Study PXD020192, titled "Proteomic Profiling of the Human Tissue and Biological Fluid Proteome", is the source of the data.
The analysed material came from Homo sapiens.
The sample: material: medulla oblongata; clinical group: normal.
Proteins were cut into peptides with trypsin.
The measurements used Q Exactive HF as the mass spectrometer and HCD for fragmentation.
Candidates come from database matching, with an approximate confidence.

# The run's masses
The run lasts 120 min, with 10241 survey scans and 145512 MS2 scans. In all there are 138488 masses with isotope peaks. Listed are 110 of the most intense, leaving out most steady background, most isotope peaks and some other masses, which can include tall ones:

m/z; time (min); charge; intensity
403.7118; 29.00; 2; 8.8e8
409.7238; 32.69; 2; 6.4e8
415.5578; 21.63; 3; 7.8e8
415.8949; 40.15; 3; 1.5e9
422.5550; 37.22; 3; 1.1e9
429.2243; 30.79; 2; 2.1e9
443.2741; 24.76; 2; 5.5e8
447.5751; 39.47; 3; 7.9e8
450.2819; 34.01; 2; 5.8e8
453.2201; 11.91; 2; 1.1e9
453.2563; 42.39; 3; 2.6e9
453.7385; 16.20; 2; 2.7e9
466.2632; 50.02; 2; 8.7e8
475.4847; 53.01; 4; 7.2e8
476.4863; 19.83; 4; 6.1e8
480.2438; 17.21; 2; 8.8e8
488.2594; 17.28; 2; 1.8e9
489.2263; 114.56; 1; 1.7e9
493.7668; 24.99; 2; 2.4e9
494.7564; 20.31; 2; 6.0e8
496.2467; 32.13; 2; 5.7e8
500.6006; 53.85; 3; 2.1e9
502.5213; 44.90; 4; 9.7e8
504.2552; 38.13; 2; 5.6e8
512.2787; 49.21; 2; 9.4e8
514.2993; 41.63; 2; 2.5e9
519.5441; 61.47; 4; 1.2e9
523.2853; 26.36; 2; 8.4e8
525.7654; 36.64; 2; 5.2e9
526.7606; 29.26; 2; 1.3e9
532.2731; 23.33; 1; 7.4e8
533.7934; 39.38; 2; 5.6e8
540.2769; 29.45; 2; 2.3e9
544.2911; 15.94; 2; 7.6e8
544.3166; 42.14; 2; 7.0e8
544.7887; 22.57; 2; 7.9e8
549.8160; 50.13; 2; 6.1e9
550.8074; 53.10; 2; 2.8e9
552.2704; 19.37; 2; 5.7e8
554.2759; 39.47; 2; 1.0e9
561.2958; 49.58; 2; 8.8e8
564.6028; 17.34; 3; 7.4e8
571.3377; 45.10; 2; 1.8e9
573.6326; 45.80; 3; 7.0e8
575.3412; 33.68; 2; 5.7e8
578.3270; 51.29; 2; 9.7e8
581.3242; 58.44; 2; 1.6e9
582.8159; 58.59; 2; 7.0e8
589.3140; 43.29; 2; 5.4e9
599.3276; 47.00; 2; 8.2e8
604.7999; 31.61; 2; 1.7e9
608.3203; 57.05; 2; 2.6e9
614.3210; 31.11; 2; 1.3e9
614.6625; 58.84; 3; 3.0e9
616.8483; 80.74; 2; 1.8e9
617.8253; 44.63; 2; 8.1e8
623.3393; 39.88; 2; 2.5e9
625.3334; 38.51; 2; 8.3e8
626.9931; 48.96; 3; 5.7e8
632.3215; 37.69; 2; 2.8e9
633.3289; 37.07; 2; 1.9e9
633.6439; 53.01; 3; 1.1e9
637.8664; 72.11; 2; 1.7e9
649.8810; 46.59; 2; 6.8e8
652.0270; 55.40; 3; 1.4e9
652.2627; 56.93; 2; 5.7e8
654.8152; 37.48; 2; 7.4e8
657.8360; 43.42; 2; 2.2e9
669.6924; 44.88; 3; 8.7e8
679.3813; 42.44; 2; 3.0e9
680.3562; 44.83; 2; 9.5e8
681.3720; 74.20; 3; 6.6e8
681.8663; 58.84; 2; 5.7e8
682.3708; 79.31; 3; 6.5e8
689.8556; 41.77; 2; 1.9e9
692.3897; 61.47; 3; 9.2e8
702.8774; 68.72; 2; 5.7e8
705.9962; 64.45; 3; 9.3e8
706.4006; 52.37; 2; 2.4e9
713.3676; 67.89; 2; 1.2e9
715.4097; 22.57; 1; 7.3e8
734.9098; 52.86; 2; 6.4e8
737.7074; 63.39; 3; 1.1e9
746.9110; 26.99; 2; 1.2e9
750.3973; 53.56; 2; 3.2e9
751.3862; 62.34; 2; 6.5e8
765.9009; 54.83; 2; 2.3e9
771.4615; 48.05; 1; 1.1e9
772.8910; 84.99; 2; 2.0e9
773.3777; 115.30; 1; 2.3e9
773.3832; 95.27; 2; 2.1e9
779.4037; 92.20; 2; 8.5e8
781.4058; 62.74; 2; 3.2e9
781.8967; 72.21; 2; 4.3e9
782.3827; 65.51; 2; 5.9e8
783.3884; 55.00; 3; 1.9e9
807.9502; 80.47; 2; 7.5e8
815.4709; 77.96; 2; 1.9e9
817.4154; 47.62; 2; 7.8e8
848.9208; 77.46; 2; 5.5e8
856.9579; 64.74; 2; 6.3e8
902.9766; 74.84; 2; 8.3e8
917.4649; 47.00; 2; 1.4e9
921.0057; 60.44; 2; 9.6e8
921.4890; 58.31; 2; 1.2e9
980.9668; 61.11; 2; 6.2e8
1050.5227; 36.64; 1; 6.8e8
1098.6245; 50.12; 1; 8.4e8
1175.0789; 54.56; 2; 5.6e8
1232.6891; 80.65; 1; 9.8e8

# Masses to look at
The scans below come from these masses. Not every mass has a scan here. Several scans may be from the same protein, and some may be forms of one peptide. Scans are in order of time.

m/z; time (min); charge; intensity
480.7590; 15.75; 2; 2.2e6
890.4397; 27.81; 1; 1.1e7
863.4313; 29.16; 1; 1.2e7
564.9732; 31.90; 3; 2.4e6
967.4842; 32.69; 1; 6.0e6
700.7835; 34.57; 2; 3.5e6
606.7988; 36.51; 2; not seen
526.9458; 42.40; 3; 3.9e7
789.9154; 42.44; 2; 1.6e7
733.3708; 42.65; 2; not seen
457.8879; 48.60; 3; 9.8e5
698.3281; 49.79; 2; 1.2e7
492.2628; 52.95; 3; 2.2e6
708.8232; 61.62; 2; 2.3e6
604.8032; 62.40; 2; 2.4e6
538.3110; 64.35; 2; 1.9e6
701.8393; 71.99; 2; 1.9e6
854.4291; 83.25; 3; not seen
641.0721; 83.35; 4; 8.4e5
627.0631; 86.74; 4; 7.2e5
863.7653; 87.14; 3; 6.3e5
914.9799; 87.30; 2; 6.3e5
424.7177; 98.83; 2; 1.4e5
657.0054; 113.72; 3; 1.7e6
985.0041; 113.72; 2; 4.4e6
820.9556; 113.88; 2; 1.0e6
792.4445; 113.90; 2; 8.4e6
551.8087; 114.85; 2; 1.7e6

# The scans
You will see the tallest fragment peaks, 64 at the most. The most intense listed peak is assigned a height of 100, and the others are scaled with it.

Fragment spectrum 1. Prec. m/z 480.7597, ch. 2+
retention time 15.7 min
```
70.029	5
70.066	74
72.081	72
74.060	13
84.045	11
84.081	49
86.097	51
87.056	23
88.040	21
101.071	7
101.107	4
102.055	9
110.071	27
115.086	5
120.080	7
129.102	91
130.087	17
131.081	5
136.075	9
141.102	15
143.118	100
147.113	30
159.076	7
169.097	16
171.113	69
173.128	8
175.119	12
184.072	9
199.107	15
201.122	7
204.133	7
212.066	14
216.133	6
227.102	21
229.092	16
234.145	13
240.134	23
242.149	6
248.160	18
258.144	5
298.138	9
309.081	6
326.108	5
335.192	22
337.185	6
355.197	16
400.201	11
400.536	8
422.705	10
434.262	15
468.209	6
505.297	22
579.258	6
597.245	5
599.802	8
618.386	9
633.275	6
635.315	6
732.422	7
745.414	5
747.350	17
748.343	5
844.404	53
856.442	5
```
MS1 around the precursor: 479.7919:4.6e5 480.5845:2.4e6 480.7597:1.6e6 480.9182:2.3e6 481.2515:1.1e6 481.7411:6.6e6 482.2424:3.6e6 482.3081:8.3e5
Ranked matches: {"NNNLAVTSK": "99%"}
From: V-type proton ATPase subunit C 1 (ATP6V1C1, P21283)
Labelled peaks:
129.102,y1-H2O
72.081,immonium V
86.097,immonium L/I
84.081,immonium K-NH3
147.113,y1
87.056,a1
505.297,y5
335.192,y3
130.087,y1-NH3
229.092,b2
434.262,y4
212.066,b2-NH3
234.145,y2
74.060,immonium T
618.386,y6
732.422,y7
216.133,y2-H2O
326.108,b3-NH3
101.107,immonium K

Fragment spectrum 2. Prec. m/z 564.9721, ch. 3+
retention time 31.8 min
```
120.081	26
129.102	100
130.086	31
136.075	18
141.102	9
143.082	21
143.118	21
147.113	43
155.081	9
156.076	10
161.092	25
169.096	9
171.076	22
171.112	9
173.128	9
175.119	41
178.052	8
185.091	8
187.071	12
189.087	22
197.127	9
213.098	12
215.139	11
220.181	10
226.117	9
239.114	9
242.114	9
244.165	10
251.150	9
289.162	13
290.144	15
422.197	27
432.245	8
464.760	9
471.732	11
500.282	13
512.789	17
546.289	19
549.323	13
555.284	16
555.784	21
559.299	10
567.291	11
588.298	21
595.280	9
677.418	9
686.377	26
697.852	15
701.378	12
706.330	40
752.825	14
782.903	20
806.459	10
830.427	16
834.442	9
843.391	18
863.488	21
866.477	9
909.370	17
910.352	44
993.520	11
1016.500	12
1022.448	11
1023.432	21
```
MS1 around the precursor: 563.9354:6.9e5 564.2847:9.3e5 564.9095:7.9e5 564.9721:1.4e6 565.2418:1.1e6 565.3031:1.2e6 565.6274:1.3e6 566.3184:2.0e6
Ranked matches: {"KGLSSDLEGEKTTSLK": "99%"}
From: A-kinase anchor protein 12 (AKAP12, Q02952)
Labelled peaks:
129.102,y1-H2O
147.113,y1
130.086,y1-NH3
588.298,b6
863.488,y8
782.903,y15++
830.427,b8
697.852,y13++
549.323,y5
701.378,b7
559.299,prec-NH3+++
806.459,y7
141.102,b3-H2O++
169.096,b2-NH3
677.418,y6
432.245,y8++

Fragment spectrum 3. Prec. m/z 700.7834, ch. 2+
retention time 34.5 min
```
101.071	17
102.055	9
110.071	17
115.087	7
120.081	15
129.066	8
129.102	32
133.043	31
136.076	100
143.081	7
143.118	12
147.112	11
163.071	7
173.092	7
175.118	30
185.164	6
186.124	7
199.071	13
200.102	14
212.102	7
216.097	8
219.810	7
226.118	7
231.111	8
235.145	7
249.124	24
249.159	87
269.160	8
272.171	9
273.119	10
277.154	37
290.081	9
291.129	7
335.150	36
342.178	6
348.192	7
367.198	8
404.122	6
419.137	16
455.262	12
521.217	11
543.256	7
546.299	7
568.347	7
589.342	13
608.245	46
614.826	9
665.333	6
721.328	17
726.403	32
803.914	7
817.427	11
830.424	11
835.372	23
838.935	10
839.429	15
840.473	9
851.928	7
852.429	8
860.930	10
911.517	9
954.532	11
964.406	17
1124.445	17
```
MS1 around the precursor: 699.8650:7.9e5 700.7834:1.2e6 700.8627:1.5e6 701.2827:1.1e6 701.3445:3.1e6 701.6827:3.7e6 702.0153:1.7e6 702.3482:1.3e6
Ranked matches: {"EFC(+57.02)ENLSADC(+57.02)R": "99%"}
From: Serine/threonine-protein phosphatase 2A 65 kDa regulatory subunit A alpha isoform (PPP2R1A, P30153)
Labelled peaks:
608.245,y5
335.150,y2
133.043,immonium C(cam)
175.118,y1
249.124,a2
835.372,y7
964.406,y8
1124.445,y9
721.328,y6
419.137,b3-H2O
120.081,immonium F
521.217,y4
102.055,a1
404.122,int(C(+57.02)EN)

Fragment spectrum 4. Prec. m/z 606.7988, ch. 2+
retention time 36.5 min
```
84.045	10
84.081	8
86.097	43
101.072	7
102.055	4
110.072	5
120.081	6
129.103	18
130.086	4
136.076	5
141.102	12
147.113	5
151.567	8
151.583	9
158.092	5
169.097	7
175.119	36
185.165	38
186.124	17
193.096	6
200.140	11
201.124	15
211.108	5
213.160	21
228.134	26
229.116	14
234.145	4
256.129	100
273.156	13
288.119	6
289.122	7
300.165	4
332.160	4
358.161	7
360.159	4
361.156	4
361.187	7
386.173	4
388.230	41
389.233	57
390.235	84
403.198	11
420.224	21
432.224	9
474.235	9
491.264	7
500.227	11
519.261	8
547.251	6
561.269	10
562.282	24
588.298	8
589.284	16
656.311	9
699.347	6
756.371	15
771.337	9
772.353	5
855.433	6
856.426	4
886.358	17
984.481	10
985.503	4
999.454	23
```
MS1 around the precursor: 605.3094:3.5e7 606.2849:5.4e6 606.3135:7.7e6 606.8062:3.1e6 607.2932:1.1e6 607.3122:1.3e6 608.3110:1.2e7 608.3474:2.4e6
Ranked matches: {"VEEVGPYTYR": "90%"}
From: Lysosome membrane protein 2 (SCARB2, Q14108)
Labelled peaks:
175.119,y1
756.371,y6
201.124,a2
229.116,b2
984.481,y8
84.045,immonium E-H2O
358.161,b3
855.433,y7
699.347,y5
211.108,b2-H2O
158.092,y1-NH3
136.076,immonium Y
102.055,immonium E

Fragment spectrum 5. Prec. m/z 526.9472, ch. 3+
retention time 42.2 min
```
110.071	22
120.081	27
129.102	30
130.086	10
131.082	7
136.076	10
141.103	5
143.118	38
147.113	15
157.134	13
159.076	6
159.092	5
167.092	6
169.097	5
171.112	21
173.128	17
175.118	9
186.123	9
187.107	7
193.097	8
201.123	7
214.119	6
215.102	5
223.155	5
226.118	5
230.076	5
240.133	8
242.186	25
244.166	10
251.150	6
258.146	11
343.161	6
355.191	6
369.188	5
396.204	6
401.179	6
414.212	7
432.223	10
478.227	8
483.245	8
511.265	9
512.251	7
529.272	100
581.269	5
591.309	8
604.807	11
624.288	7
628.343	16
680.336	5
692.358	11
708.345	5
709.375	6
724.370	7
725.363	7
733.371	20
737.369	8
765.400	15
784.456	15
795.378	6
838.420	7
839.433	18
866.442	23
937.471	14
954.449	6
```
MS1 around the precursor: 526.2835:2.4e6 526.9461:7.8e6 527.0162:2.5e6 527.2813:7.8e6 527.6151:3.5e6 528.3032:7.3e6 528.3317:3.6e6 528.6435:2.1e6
Ranked matches: {"IGSLDNITHVPGGGNK": "99%"}
From: Microtubule-associated protein tau (MAPT, P10636)
Labelled peaks:
529.272,y6
143.118,a2
129.102,y1-H2O
866.442,y9
110.071,immonium H
171.112,b2
733.371,y15++
173.128,int(SL-CO)
628.343,y7
147.113,y1
765.400,y8
258.146,b3
604.807,y12++
130.086,y1-NH3
432.223,y5
240.133,b3-H2O
201.123,int(SL)
512.251,y6-NH3
724.370,y15-H2O++
131.082,y2++
343.161,int(LDN)
230.076,int(DN)
708.345,b15-NH3++

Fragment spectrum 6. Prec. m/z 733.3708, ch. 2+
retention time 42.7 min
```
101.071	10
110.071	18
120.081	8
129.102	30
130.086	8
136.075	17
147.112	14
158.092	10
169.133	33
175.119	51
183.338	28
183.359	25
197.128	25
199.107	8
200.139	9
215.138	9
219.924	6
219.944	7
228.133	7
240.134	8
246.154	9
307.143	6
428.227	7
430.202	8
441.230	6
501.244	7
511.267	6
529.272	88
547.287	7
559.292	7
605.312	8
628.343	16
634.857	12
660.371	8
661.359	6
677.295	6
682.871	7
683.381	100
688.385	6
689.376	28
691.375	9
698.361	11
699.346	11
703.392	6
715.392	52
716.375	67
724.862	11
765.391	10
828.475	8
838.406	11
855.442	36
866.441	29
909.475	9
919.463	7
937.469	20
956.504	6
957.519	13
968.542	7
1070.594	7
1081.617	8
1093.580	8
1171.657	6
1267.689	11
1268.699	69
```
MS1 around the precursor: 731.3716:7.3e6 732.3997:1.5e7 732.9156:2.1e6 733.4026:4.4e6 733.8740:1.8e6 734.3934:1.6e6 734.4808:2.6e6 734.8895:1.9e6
Against scan 5, this peptide measures about 113.09 Da lighter. Recurring here: scan 5's y1, y6, y7, y8 and y9.
Ranked matches: {"GSLDNITHVPGGGNK": "99%"}
From: Microtubule-associated protein tau (MAPT, P10636)
Labelled peaks:
529.272,y6
129.102,y1-H2O
866.441,y9
937.469,b9
110.071,immonium H
628.343,y7
147.112,y1
838.406,b8
724.862,prec-NH3++
765.391,y8
909.475,a9
130.086,y1-NH3
240.134,b3-H2O
1093.580,y11
547.287,y11++
919.463,b9-H2O
661.359,y13++

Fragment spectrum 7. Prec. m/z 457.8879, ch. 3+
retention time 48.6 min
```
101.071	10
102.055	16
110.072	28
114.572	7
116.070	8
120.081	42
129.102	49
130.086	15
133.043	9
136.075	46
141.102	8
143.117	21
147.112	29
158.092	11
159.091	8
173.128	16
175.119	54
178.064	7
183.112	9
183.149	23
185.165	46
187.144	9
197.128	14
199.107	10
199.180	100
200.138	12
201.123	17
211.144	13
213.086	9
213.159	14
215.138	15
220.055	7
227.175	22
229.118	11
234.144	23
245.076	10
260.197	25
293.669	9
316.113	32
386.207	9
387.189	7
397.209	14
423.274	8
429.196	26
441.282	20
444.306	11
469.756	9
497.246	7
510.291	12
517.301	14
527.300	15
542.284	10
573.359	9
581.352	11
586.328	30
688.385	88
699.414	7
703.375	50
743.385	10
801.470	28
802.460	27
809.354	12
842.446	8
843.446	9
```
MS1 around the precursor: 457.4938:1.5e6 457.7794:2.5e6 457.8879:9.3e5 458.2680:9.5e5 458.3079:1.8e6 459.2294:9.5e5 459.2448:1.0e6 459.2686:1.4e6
Ranked matches: {"C(+57.02)C(+57.02)IDLEHGVLR": "65%", "LSYTQQM(+15.99)EDLK": "5%"}
From: Nuclear receptor-interacting protein 2 (NRIP2, Q9BQI9), if the peptide is right
Labelled peaks (best match):
175.119,y1
110.072,immonium H
102.055,immonium E
517.301,y9-H2O++
158.092,y1-NH3
581.352,y5
133.043,a1
469.756,y8++

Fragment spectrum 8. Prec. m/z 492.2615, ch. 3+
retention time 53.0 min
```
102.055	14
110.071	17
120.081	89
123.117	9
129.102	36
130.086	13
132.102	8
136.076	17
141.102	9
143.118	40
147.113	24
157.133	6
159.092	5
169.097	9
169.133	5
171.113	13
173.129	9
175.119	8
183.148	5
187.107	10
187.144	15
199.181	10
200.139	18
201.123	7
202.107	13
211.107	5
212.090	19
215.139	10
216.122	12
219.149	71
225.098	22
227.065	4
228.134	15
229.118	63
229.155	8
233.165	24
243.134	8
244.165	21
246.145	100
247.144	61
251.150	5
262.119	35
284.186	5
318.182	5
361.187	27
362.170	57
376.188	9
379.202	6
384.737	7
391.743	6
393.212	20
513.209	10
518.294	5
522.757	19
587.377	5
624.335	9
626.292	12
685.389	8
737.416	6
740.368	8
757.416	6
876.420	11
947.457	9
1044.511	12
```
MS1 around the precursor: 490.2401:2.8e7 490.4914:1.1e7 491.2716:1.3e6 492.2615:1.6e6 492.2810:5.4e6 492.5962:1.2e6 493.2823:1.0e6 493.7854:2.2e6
Ranked matches: {"AVFIPAGWDNEKK": "95%"}
From: Cytoplasmic dynein 1 light intermediate chain 2 (DYNC1LI2, O43237)
Labelled peaks:
120.081,immonium F
143.118,a2
129.102,y1-H2O
147.113,y1
522.757,y9++
102.055,immonium E
130.086,y1-NH3
171.113,b2
1044.511,y9
876.420,y7
947.457,y8
159.092,immonium W
518.294,y4
318.182,b3

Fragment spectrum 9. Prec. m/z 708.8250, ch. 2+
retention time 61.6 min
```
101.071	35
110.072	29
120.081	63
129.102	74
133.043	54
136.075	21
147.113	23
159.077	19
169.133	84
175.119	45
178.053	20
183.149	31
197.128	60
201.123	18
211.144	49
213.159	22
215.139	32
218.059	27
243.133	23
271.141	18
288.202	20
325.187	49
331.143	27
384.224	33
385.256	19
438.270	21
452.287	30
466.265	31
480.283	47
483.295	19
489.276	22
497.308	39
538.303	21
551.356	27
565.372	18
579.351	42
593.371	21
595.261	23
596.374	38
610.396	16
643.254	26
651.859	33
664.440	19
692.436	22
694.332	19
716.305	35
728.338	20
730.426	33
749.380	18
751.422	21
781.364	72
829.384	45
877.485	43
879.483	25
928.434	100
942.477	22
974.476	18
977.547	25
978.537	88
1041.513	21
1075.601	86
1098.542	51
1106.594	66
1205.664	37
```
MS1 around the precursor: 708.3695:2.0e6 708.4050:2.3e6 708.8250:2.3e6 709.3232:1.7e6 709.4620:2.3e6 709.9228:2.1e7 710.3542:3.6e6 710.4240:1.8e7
Ranked matches: {"SAC(+57.02)GLFSVC(+57.02)YPR": "99%"}
From: Serine/threonine-protein phosphatase 2A 65 kDa regulatory subunit A alpha isoform (PPP2R1A, P30153) (or a close relative)
Labelled peaks:
928.434,y7
781.364,y6
120.081,immonium F
133.043,immonium C(cam)
1098.542,y9
175.119,y1
595.261,y4
1041.513,y8
136.075,immonium Y
694.332,y5
159.077,b2

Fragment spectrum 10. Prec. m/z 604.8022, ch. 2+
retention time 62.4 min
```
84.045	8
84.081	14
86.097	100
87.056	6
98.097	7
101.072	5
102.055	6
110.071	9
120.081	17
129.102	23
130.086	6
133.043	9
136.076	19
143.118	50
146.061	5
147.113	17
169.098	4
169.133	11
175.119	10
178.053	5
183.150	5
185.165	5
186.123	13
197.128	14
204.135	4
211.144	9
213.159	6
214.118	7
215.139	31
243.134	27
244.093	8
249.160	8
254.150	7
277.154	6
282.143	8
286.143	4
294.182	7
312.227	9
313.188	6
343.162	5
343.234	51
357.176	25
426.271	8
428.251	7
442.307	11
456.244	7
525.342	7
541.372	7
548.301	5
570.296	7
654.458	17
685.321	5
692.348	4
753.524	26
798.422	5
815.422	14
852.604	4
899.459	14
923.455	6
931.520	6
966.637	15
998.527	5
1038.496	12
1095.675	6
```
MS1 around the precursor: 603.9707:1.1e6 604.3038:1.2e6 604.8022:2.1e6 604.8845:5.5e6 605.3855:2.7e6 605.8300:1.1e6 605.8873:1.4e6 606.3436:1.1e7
Ranked matches: {"(+57.02)-IDC(+57.02)NLLEFK": "50%"}
From: V-type proton ATPase subunit C 1 (ATP6V1C1, P21283), if the peptide is right
Labelled peaks:
86.097,immonium L/I
143.118,a1
129.102,y1-H2O
120.081,immonium F
147.113,y1
84.081,immonium K-NH3
1038.496,y8
133.043,immonium C(cam)
84.045,immonium E-H2O
294.182,y2
277.154,y2-NH3
87.056,immonium N
102.055,immonium E
923.455,y7
130.086,y1-NH3
286.143,b2

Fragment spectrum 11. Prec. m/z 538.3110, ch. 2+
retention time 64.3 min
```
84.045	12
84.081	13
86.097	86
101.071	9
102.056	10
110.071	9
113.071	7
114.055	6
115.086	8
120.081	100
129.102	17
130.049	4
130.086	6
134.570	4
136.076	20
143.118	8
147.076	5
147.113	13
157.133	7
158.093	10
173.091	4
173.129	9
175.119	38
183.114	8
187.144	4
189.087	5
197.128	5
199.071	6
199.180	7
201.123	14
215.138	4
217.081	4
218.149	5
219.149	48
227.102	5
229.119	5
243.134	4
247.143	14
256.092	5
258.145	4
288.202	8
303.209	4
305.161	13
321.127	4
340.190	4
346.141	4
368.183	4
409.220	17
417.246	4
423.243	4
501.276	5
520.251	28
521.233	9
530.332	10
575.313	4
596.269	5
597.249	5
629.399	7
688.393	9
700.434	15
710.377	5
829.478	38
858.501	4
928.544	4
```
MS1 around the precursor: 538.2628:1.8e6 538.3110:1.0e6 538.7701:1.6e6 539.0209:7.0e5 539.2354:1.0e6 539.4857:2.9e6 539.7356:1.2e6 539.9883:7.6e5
Ranked matches: {"FVEAVLELR": "99%"}
From: Core histone macro-H2A.1 (MACROH2A1, O75367)
Labelled peaks:
120.081,immonium F
86.097,immonium L/I
219.149,a2
829.478,y7
175.119,y1
700.434,y6
201.123,int(VE-CO)
247.143,b2
84.045,immonium E-H2O
158.093,y1-NH3
102.056,immonium E
530.332,y4
288.202,y2
629.399,y5
229.119,int(VE)
215.138,int(LE-CO)
243.134,int(LE)
928.544,y8
417.246,y3

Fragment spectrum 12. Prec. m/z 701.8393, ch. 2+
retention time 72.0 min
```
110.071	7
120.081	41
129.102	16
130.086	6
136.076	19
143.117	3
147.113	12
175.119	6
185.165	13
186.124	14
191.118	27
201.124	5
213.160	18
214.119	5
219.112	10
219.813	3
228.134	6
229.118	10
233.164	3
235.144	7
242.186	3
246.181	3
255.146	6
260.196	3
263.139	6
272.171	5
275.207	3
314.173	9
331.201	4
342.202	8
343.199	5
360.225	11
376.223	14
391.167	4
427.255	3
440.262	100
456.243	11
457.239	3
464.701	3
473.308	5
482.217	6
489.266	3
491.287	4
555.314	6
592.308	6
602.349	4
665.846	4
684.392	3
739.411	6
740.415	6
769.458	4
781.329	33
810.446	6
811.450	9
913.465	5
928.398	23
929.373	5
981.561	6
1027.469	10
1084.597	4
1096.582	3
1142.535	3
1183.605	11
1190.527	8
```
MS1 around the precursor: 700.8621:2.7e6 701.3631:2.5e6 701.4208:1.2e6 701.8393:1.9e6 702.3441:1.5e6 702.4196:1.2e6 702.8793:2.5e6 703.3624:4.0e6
Ranked matches: {"VLYVFPSDFC(+57.02)R": "90%"}
From: Lysosome membrane protein 2 (SCARB2, Q14108)
Labelled peaks:
120.081,immonium F
781.329,y6
928.398,y7
136.076,immonium Y
213.160,b2
376.223,b3
185.165,a2
1027.469,y8
1190.527,y9
482.217,y3
175.119,y1
391.167,y6++
464.701,y7++

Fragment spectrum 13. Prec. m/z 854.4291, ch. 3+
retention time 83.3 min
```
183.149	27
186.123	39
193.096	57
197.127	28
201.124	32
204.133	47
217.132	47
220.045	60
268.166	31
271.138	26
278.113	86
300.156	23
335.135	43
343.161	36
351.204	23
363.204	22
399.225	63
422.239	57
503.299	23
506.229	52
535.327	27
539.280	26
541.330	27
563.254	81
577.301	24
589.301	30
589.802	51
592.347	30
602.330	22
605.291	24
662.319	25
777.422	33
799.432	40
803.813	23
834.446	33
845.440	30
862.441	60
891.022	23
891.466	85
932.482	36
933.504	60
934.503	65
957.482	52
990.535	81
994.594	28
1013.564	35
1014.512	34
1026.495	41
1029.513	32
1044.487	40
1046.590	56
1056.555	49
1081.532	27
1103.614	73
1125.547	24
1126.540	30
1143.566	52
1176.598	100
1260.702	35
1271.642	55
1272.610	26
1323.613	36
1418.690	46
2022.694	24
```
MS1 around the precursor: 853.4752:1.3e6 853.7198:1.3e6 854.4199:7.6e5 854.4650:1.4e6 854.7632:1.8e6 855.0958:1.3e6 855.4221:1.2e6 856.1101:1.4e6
Ranked matches: {"(+57.02)-KVNAEGSVDSVFSQVC(+57.02)THLDALK": "25%", "K(+57.02)VNAEGSVDSVFSQVC(+57.02)THLDALK": "15%"}
From: Adenylate kinase isoenzyme 1 (AK1, P00568), if the peptide is right
Labelled peaks (best match):
399.225,y7++
1271.642,y11
1143.566,b11
957.482,b9
1056.555,y9
1418.690,y12
1026.495,b10-H2O
1044.487,b10
186.123,b1
268.166,b2-NH3
1126.540,b11-NH3
541.330,y5-H2O
1272.610,b12-H2O
1125.547,b11-H2O
300.156,b5++

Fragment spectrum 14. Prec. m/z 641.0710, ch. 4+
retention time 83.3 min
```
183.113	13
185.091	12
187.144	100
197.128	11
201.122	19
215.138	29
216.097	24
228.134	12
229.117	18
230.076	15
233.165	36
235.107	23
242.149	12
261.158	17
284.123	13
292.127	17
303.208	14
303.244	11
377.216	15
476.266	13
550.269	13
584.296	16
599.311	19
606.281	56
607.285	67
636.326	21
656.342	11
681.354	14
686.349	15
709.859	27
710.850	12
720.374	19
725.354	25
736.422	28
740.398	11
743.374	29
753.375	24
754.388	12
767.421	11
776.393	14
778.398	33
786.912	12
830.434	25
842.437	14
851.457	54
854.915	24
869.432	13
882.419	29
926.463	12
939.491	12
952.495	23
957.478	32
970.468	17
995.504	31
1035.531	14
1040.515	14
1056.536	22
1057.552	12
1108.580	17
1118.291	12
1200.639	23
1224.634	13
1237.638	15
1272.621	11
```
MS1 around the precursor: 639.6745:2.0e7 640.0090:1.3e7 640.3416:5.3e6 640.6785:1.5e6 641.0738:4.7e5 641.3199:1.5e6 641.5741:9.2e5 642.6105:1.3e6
Ranked matches: {"(+57.02)-KVNAEGSVDSVFSQVC(+57.02)THLDALK": "20%", "K(+57.02)VNAEGSVDSVFSQVC(+57.02)THLDALK": "10%"}
From: Adenylate kinase isoenzyme 1 (AK1, P00568), if the peptide is right
Labelled peaks (best match):
957.478,b9
743.374,b7
709.859,y12++
725.354,b7-H2O
753.375,b14++
1056.536,y9
636.326,y11++
599.311,b5
584.296,y10-NH3++
842.437,b8
1272.621,b12-H2O
656.342,b6

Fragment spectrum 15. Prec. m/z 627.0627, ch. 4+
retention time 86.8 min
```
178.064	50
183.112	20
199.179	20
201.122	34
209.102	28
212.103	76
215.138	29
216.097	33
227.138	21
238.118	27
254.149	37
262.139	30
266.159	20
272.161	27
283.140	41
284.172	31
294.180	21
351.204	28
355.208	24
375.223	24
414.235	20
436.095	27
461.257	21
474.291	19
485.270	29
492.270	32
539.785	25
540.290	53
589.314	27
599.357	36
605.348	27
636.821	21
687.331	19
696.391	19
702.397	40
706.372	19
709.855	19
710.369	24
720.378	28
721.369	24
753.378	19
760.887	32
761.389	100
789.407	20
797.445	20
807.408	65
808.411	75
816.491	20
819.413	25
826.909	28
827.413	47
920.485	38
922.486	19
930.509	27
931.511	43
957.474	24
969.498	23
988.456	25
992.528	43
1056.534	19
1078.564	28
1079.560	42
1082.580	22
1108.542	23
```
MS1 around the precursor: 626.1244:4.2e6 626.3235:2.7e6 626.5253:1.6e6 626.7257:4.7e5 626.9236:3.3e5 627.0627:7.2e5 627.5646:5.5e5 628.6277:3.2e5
Ranked matches: {"KVN(+0.98)AEGSVDSVFSQVC(+57.02)THLDALK": "75%"}
From: Adenylate kinase isoenzyme 1 (AK1, P00568), if the peptide is right
Labelled peaks:
988.456,b10
957.474,y8
414.235,b4
797.445,y7
1056.534,y9
709.855,y12++
696.391,y6
687.331,b7

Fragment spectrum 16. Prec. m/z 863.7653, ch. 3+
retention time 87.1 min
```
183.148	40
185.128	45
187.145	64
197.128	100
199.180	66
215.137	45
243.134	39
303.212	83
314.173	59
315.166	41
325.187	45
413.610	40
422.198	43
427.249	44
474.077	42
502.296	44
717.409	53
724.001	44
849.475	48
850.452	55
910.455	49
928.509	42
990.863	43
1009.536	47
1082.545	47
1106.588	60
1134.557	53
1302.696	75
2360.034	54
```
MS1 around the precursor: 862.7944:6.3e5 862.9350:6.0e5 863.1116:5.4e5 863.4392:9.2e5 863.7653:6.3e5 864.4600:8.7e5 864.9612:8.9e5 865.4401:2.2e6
Ranked matches: no reliable match

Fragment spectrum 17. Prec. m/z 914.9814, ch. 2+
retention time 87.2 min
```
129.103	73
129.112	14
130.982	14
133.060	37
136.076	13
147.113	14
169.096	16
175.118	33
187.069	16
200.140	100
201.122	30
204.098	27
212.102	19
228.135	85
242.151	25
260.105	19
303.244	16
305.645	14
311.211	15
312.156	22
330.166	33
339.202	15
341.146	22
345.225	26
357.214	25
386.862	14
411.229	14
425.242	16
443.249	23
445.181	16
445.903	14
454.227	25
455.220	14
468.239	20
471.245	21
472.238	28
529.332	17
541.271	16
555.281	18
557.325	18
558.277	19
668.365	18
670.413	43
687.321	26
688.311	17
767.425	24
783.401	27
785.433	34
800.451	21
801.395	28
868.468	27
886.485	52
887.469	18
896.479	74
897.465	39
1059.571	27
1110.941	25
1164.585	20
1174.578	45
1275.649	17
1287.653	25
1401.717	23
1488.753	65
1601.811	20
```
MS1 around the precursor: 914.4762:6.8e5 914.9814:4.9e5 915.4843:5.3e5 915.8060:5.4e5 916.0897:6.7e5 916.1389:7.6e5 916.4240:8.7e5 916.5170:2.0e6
Ranked matches: {"NIISNLDC(+57.02)VNEVIGIR": "99%"}
From: Serine/threonine-protein phosphatase 2A 65 kDa regulatory subunit A alpha isoform (PPP2R1A, P30153) (or a close relative)
Labelled peaks:
200.140,a2
228.135,b2
1488.753,y13
1174.578,y10
175.118,y1
1059.571,y9
345.225,y3
1287.653,y11
1401.717,y12
800.451,y7
1601.811,y14
129.112,immonium R
411.229,b4-NH3

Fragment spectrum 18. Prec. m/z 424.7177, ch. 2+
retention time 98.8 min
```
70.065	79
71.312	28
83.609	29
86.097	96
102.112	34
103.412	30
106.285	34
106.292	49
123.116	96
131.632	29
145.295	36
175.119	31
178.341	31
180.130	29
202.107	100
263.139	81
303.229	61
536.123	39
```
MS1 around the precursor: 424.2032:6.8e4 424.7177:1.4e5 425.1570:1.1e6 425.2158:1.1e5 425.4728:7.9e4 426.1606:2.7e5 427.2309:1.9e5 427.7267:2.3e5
Ranked matches: {"VYPANER": "85%"}
From: Rab GTPase-activating protein 1-like (RABGAP1L, Q5R372)
Labelled peaks:
263.139,b2
70.065,immonium P
175.119,y1

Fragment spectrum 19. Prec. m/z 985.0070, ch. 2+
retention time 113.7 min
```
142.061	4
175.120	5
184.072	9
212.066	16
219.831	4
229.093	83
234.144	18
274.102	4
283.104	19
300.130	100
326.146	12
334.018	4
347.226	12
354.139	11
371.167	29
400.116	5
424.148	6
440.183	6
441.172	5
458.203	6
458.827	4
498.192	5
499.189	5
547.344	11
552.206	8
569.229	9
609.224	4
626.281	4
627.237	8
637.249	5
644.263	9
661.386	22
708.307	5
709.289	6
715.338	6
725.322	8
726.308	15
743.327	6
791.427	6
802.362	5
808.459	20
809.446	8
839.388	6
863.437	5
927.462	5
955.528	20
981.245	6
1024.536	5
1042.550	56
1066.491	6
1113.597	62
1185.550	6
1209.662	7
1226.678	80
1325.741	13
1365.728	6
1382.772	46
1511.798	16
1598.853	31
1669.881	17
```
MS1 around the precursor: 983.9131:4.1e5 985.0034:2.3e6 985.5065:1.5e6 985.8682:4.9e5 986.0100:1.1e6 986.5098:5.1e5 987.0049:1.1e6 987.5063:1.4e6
Ranked matches: {"NNAASEGVLASFFNSLLSK": "99%"}
From: Cytoplasmic dynein 1 light intermediate chain 2 (DYNC1LI2, O43237)
Labelled peaks:
300.130,b3
229.093,b2
1226.678,y11
1113.597,y10
1042.550,y9
1382.772,y13
1598.853,y15
371.167,b4
661.386,y6
955.528,y8
808.459,y7
283.104,b3-NH3
234.144,y2
1669.881,y16
1511.798,y14
212.066,b2-NH3
726.308,b8-NH3
1325.741,y12
347.226,y3
547.344,y5
354.139,b4-NH3
569.229,b6-H2O
644.263,b7
725.322,b8-H2O
627.237,b7-NH3
1209.662,y11-NH3
440.183,b5-H2O
458.203,b5
791.427,y7-NH3
1365.728,y13-NH3
715.338,a8
743.327,b8
839.388,b9-NH3
1024.536,y9-H2O
441.172,b5-NH3
927.462,b10
274.102,int(SEG)

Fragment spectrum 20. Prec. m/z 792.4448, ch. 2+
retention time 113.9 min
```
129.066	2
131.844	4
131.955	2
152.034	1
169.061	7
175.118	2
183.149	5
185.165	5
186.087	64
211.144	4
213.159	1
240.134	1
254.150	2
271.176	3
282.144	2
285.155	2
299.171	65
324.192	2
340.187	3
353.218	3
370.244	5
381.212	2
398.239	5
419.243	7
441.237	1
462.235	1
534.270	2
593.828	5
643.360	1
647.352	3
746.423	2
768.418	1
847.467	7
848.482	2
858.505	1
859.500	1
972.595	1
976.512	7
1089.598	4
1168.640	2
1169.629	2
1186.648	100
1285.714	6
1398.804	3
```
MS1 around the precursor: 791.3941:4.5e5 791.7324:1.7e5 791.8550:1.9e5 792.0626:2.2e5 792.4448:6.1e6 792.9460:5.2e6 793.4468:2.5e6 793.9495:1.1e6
Ranked matches: {"GQLVPLETVLDMLR": "99%"}
From: Adenylate kinase isoenzyme 1 (AK1, P00568)
Labelled peaks:
1186.648,y10
299.171,b3
186.087,b2
847.467,y7
976.512,y8
419.243,y3
169.061,b2-NH3
1285.714,y11
398.239,b4
593.828,y10++
370.244,a4
185.165,int(LV-CO)
183.149,int(PL-CO)
1089.598,y9
211.144,int(PL)
647.352,y5
340.187,int(PLE)
271.176,a3
1398.804,y12
534.270,y4
175.118,y1
746.423,y6
381.212,b4-NH3
282.144,b3-NH3
1168.640,y10-H2O
1169.629,y10-NH3
441.237,int(PLET)
643.360,y11++
213.159,int(LV)

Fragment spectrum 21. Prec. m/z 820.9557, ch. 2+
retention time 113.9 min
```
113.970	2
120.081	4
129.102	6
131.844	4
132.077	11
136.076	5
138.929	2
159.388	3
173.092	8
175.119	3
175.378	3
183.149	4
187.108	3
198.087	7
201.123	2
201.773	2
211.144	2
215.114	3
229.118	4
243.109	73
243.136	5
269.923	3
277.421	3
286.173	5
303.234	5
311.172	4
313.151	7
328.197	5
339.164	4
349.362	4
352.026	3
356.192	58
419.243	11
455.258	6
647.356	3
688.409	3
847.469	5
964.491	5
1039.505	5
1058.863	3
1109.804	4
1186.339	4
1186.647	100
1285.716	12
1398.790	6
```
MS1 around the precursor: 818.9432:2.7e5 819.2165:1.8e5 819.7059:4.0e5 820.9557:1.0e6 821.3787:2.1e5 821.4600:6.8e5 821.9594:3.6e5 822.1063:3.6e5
Relative to scan 20, the neutral mass is about 57.02 Da heavier. Recurring here: that scan's y1, y3, y5, y7, y10, y11 and y12. Moved by the same mass: scan 20's b2 to 243.109, b3 to 356.192, b4 to 455.258.
Ranked matches: {"(+57.02)-GQLVPLETVLDMLR": "75%"}
From: Adenylate kinase isoenzyme 1 (AK1, P00568), if the peptide is right
Labelled peaks:
1186.647,y10
243.109,b2
356.192,b3
1285.716,y11
419.243,y3
1398.790,y12
455.258,b4
328.197,a3
847.469,y7
339.164,b3-NH3
229.118,int(LD)
183.149,int(PL-CO)
215.114,a2
175.119,y1
647.356,y5
211.144,int(PL)
201.123,int(TV)

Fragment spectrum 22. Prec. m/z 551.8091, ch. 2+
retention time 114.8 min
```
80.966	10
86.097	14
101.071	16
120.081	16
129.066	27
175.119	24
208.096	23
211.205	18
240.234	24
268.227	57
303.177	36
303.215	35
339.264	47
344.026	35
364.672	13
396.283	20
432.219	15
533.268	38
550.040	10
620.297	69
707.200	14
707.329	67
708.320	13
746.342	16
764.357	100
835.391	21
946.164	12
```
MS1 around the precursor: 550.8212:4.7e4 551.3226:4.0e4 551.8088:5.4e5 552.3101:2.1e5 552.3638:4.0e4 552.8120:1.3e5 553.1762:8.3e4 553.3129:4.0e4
Ranked matches: {"(+210.20)-GAGSSTEQR": "90%"}
From: A-kinase anchor protein 12 (AKAP12, Q02952)
Labelled peaks:
764.357,y7
620.297,y5
707.329,y6
268.227,b1
339.264,b2
533.268,y4
303.177,y2
129.066,int(AG)
175.119,y1
240.234,a1
835.391,y8
396.283,b3
746.342,y7-H2O
101.071,immonium Q
432.219,y3

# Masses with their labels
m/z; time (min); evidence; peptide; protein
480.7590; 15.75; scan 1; NNNLAVTSK; ATP6V1C1
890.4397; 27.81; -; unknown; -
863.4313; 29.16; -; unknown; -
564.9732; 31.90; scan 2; KGLSSDLEGEKTTSLK; AKAP12
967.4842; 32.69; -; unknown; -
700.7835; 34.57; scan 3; EFC(+57.02)ENLSADC(+57.02)R; PPP2R1A
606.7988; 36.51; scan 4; VEEVGPYTYR; SCARB2
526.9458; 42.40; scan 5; IGSLDNITHVPGGGNK; MAPT
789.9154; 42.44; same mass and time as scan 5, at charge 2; IGSLDNITHVPGGGNK; MAPT
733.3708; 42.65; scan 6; GSLDNITHVPGGGNK; MAPT
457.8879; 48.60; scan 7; C(+57.02)C(+57.02)IDLEHGVLR (uncertain); NRIP2, if the peptide is right
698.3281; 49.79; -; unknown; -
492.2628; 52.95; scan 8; AVFIPAGWDNEKK; DYNC1LI2
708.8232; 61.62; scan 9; SAC(+57.02)GLFSVC(+57.02)YPR; PPP2R1A (or a close relative)
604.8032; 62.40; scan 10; (+57.02)-IDC(+57.02)NLLEFK (uncertain); ATP6V1C1, if the peptide is right
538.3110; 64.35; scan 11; FVEAVLELR; MACROH2A1
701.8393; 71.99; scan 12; VLYVFPSDFC(+57.02)R; SCARB2
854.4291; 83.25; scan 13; (+57.02)-KVNAEGSVDSVFSQVC(+57.02)THLDALK (only a guess); AK1, if the peptide is right
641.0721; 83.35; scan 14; (+57.02)-KVNAEGSVDSVFSQVC(+57.02)THLDALK (only a guess); AK1, if the peptide is right
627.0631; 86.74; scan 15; KVN(+0.98)AEGSVDSVFSQVC(+57.02)THLDALK (uncertain); AK1, if the peptide is right
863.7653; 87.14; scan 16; unknown; -
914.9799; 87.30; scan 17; NIISNLDC(+57.02)VNEVIGIR; PPP2R1A (or a close relative)
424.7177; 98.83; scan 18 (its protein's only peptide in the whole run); VYPANER; RABGAP1L (rests on one peptide)
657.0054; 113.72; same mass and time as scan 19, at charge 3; NNAASEGVLASFFNSLLSK; DYNC1LI2
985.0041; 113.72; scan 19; NNAASEGVLASFFNSLLSK; DYNC1LI2
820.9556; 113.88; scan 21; (+57.02)-GQLVPLETVLDMLR (uncertain); AK1, if the peptide is right
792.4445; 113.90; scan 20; GQLVPLETVLDMLR; AK1
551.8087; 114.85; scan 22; (+210.20)-GAGSSTEQR; AKAP12

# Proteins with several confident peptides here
- Scans 2 and 22: 2 peptides of A-kinase anchor protein 12 (AKAP12, Q02952). These scans cover residues 2-10 and 1494-1509 of its 1782 residues.
- Scans 3, 9 and 17: 3 peptides of Serine/threonine-protein phosphatase 2A 65 kDa regulatory subunit A alpha isoform (PPP2R1A, P30153). These scans cover residues 146-157, 308-318 and 383-398 of its 589 residues. 2 of the peptides could also come from a close relative.
- Scans 4 and 12: 2 peptides of Lysosome membrane protein 2 (SCARB2, Q14108). These scans cover residues 83-92 and 265-275 of its 478 residues.
- Scans 5 and 6: 2 peptides of Microtubule-associated protein tau (MAPT, P10636). These scans cover residues 671-686 of its 758 residues.
- Scans 8 and 19: 2 peptides of Cytoplasmic dynein 1 light intermediate chain 2 (DYNC1LI2, O43237). These scans cover residues 307-319 and 421-439 of its 492 residues.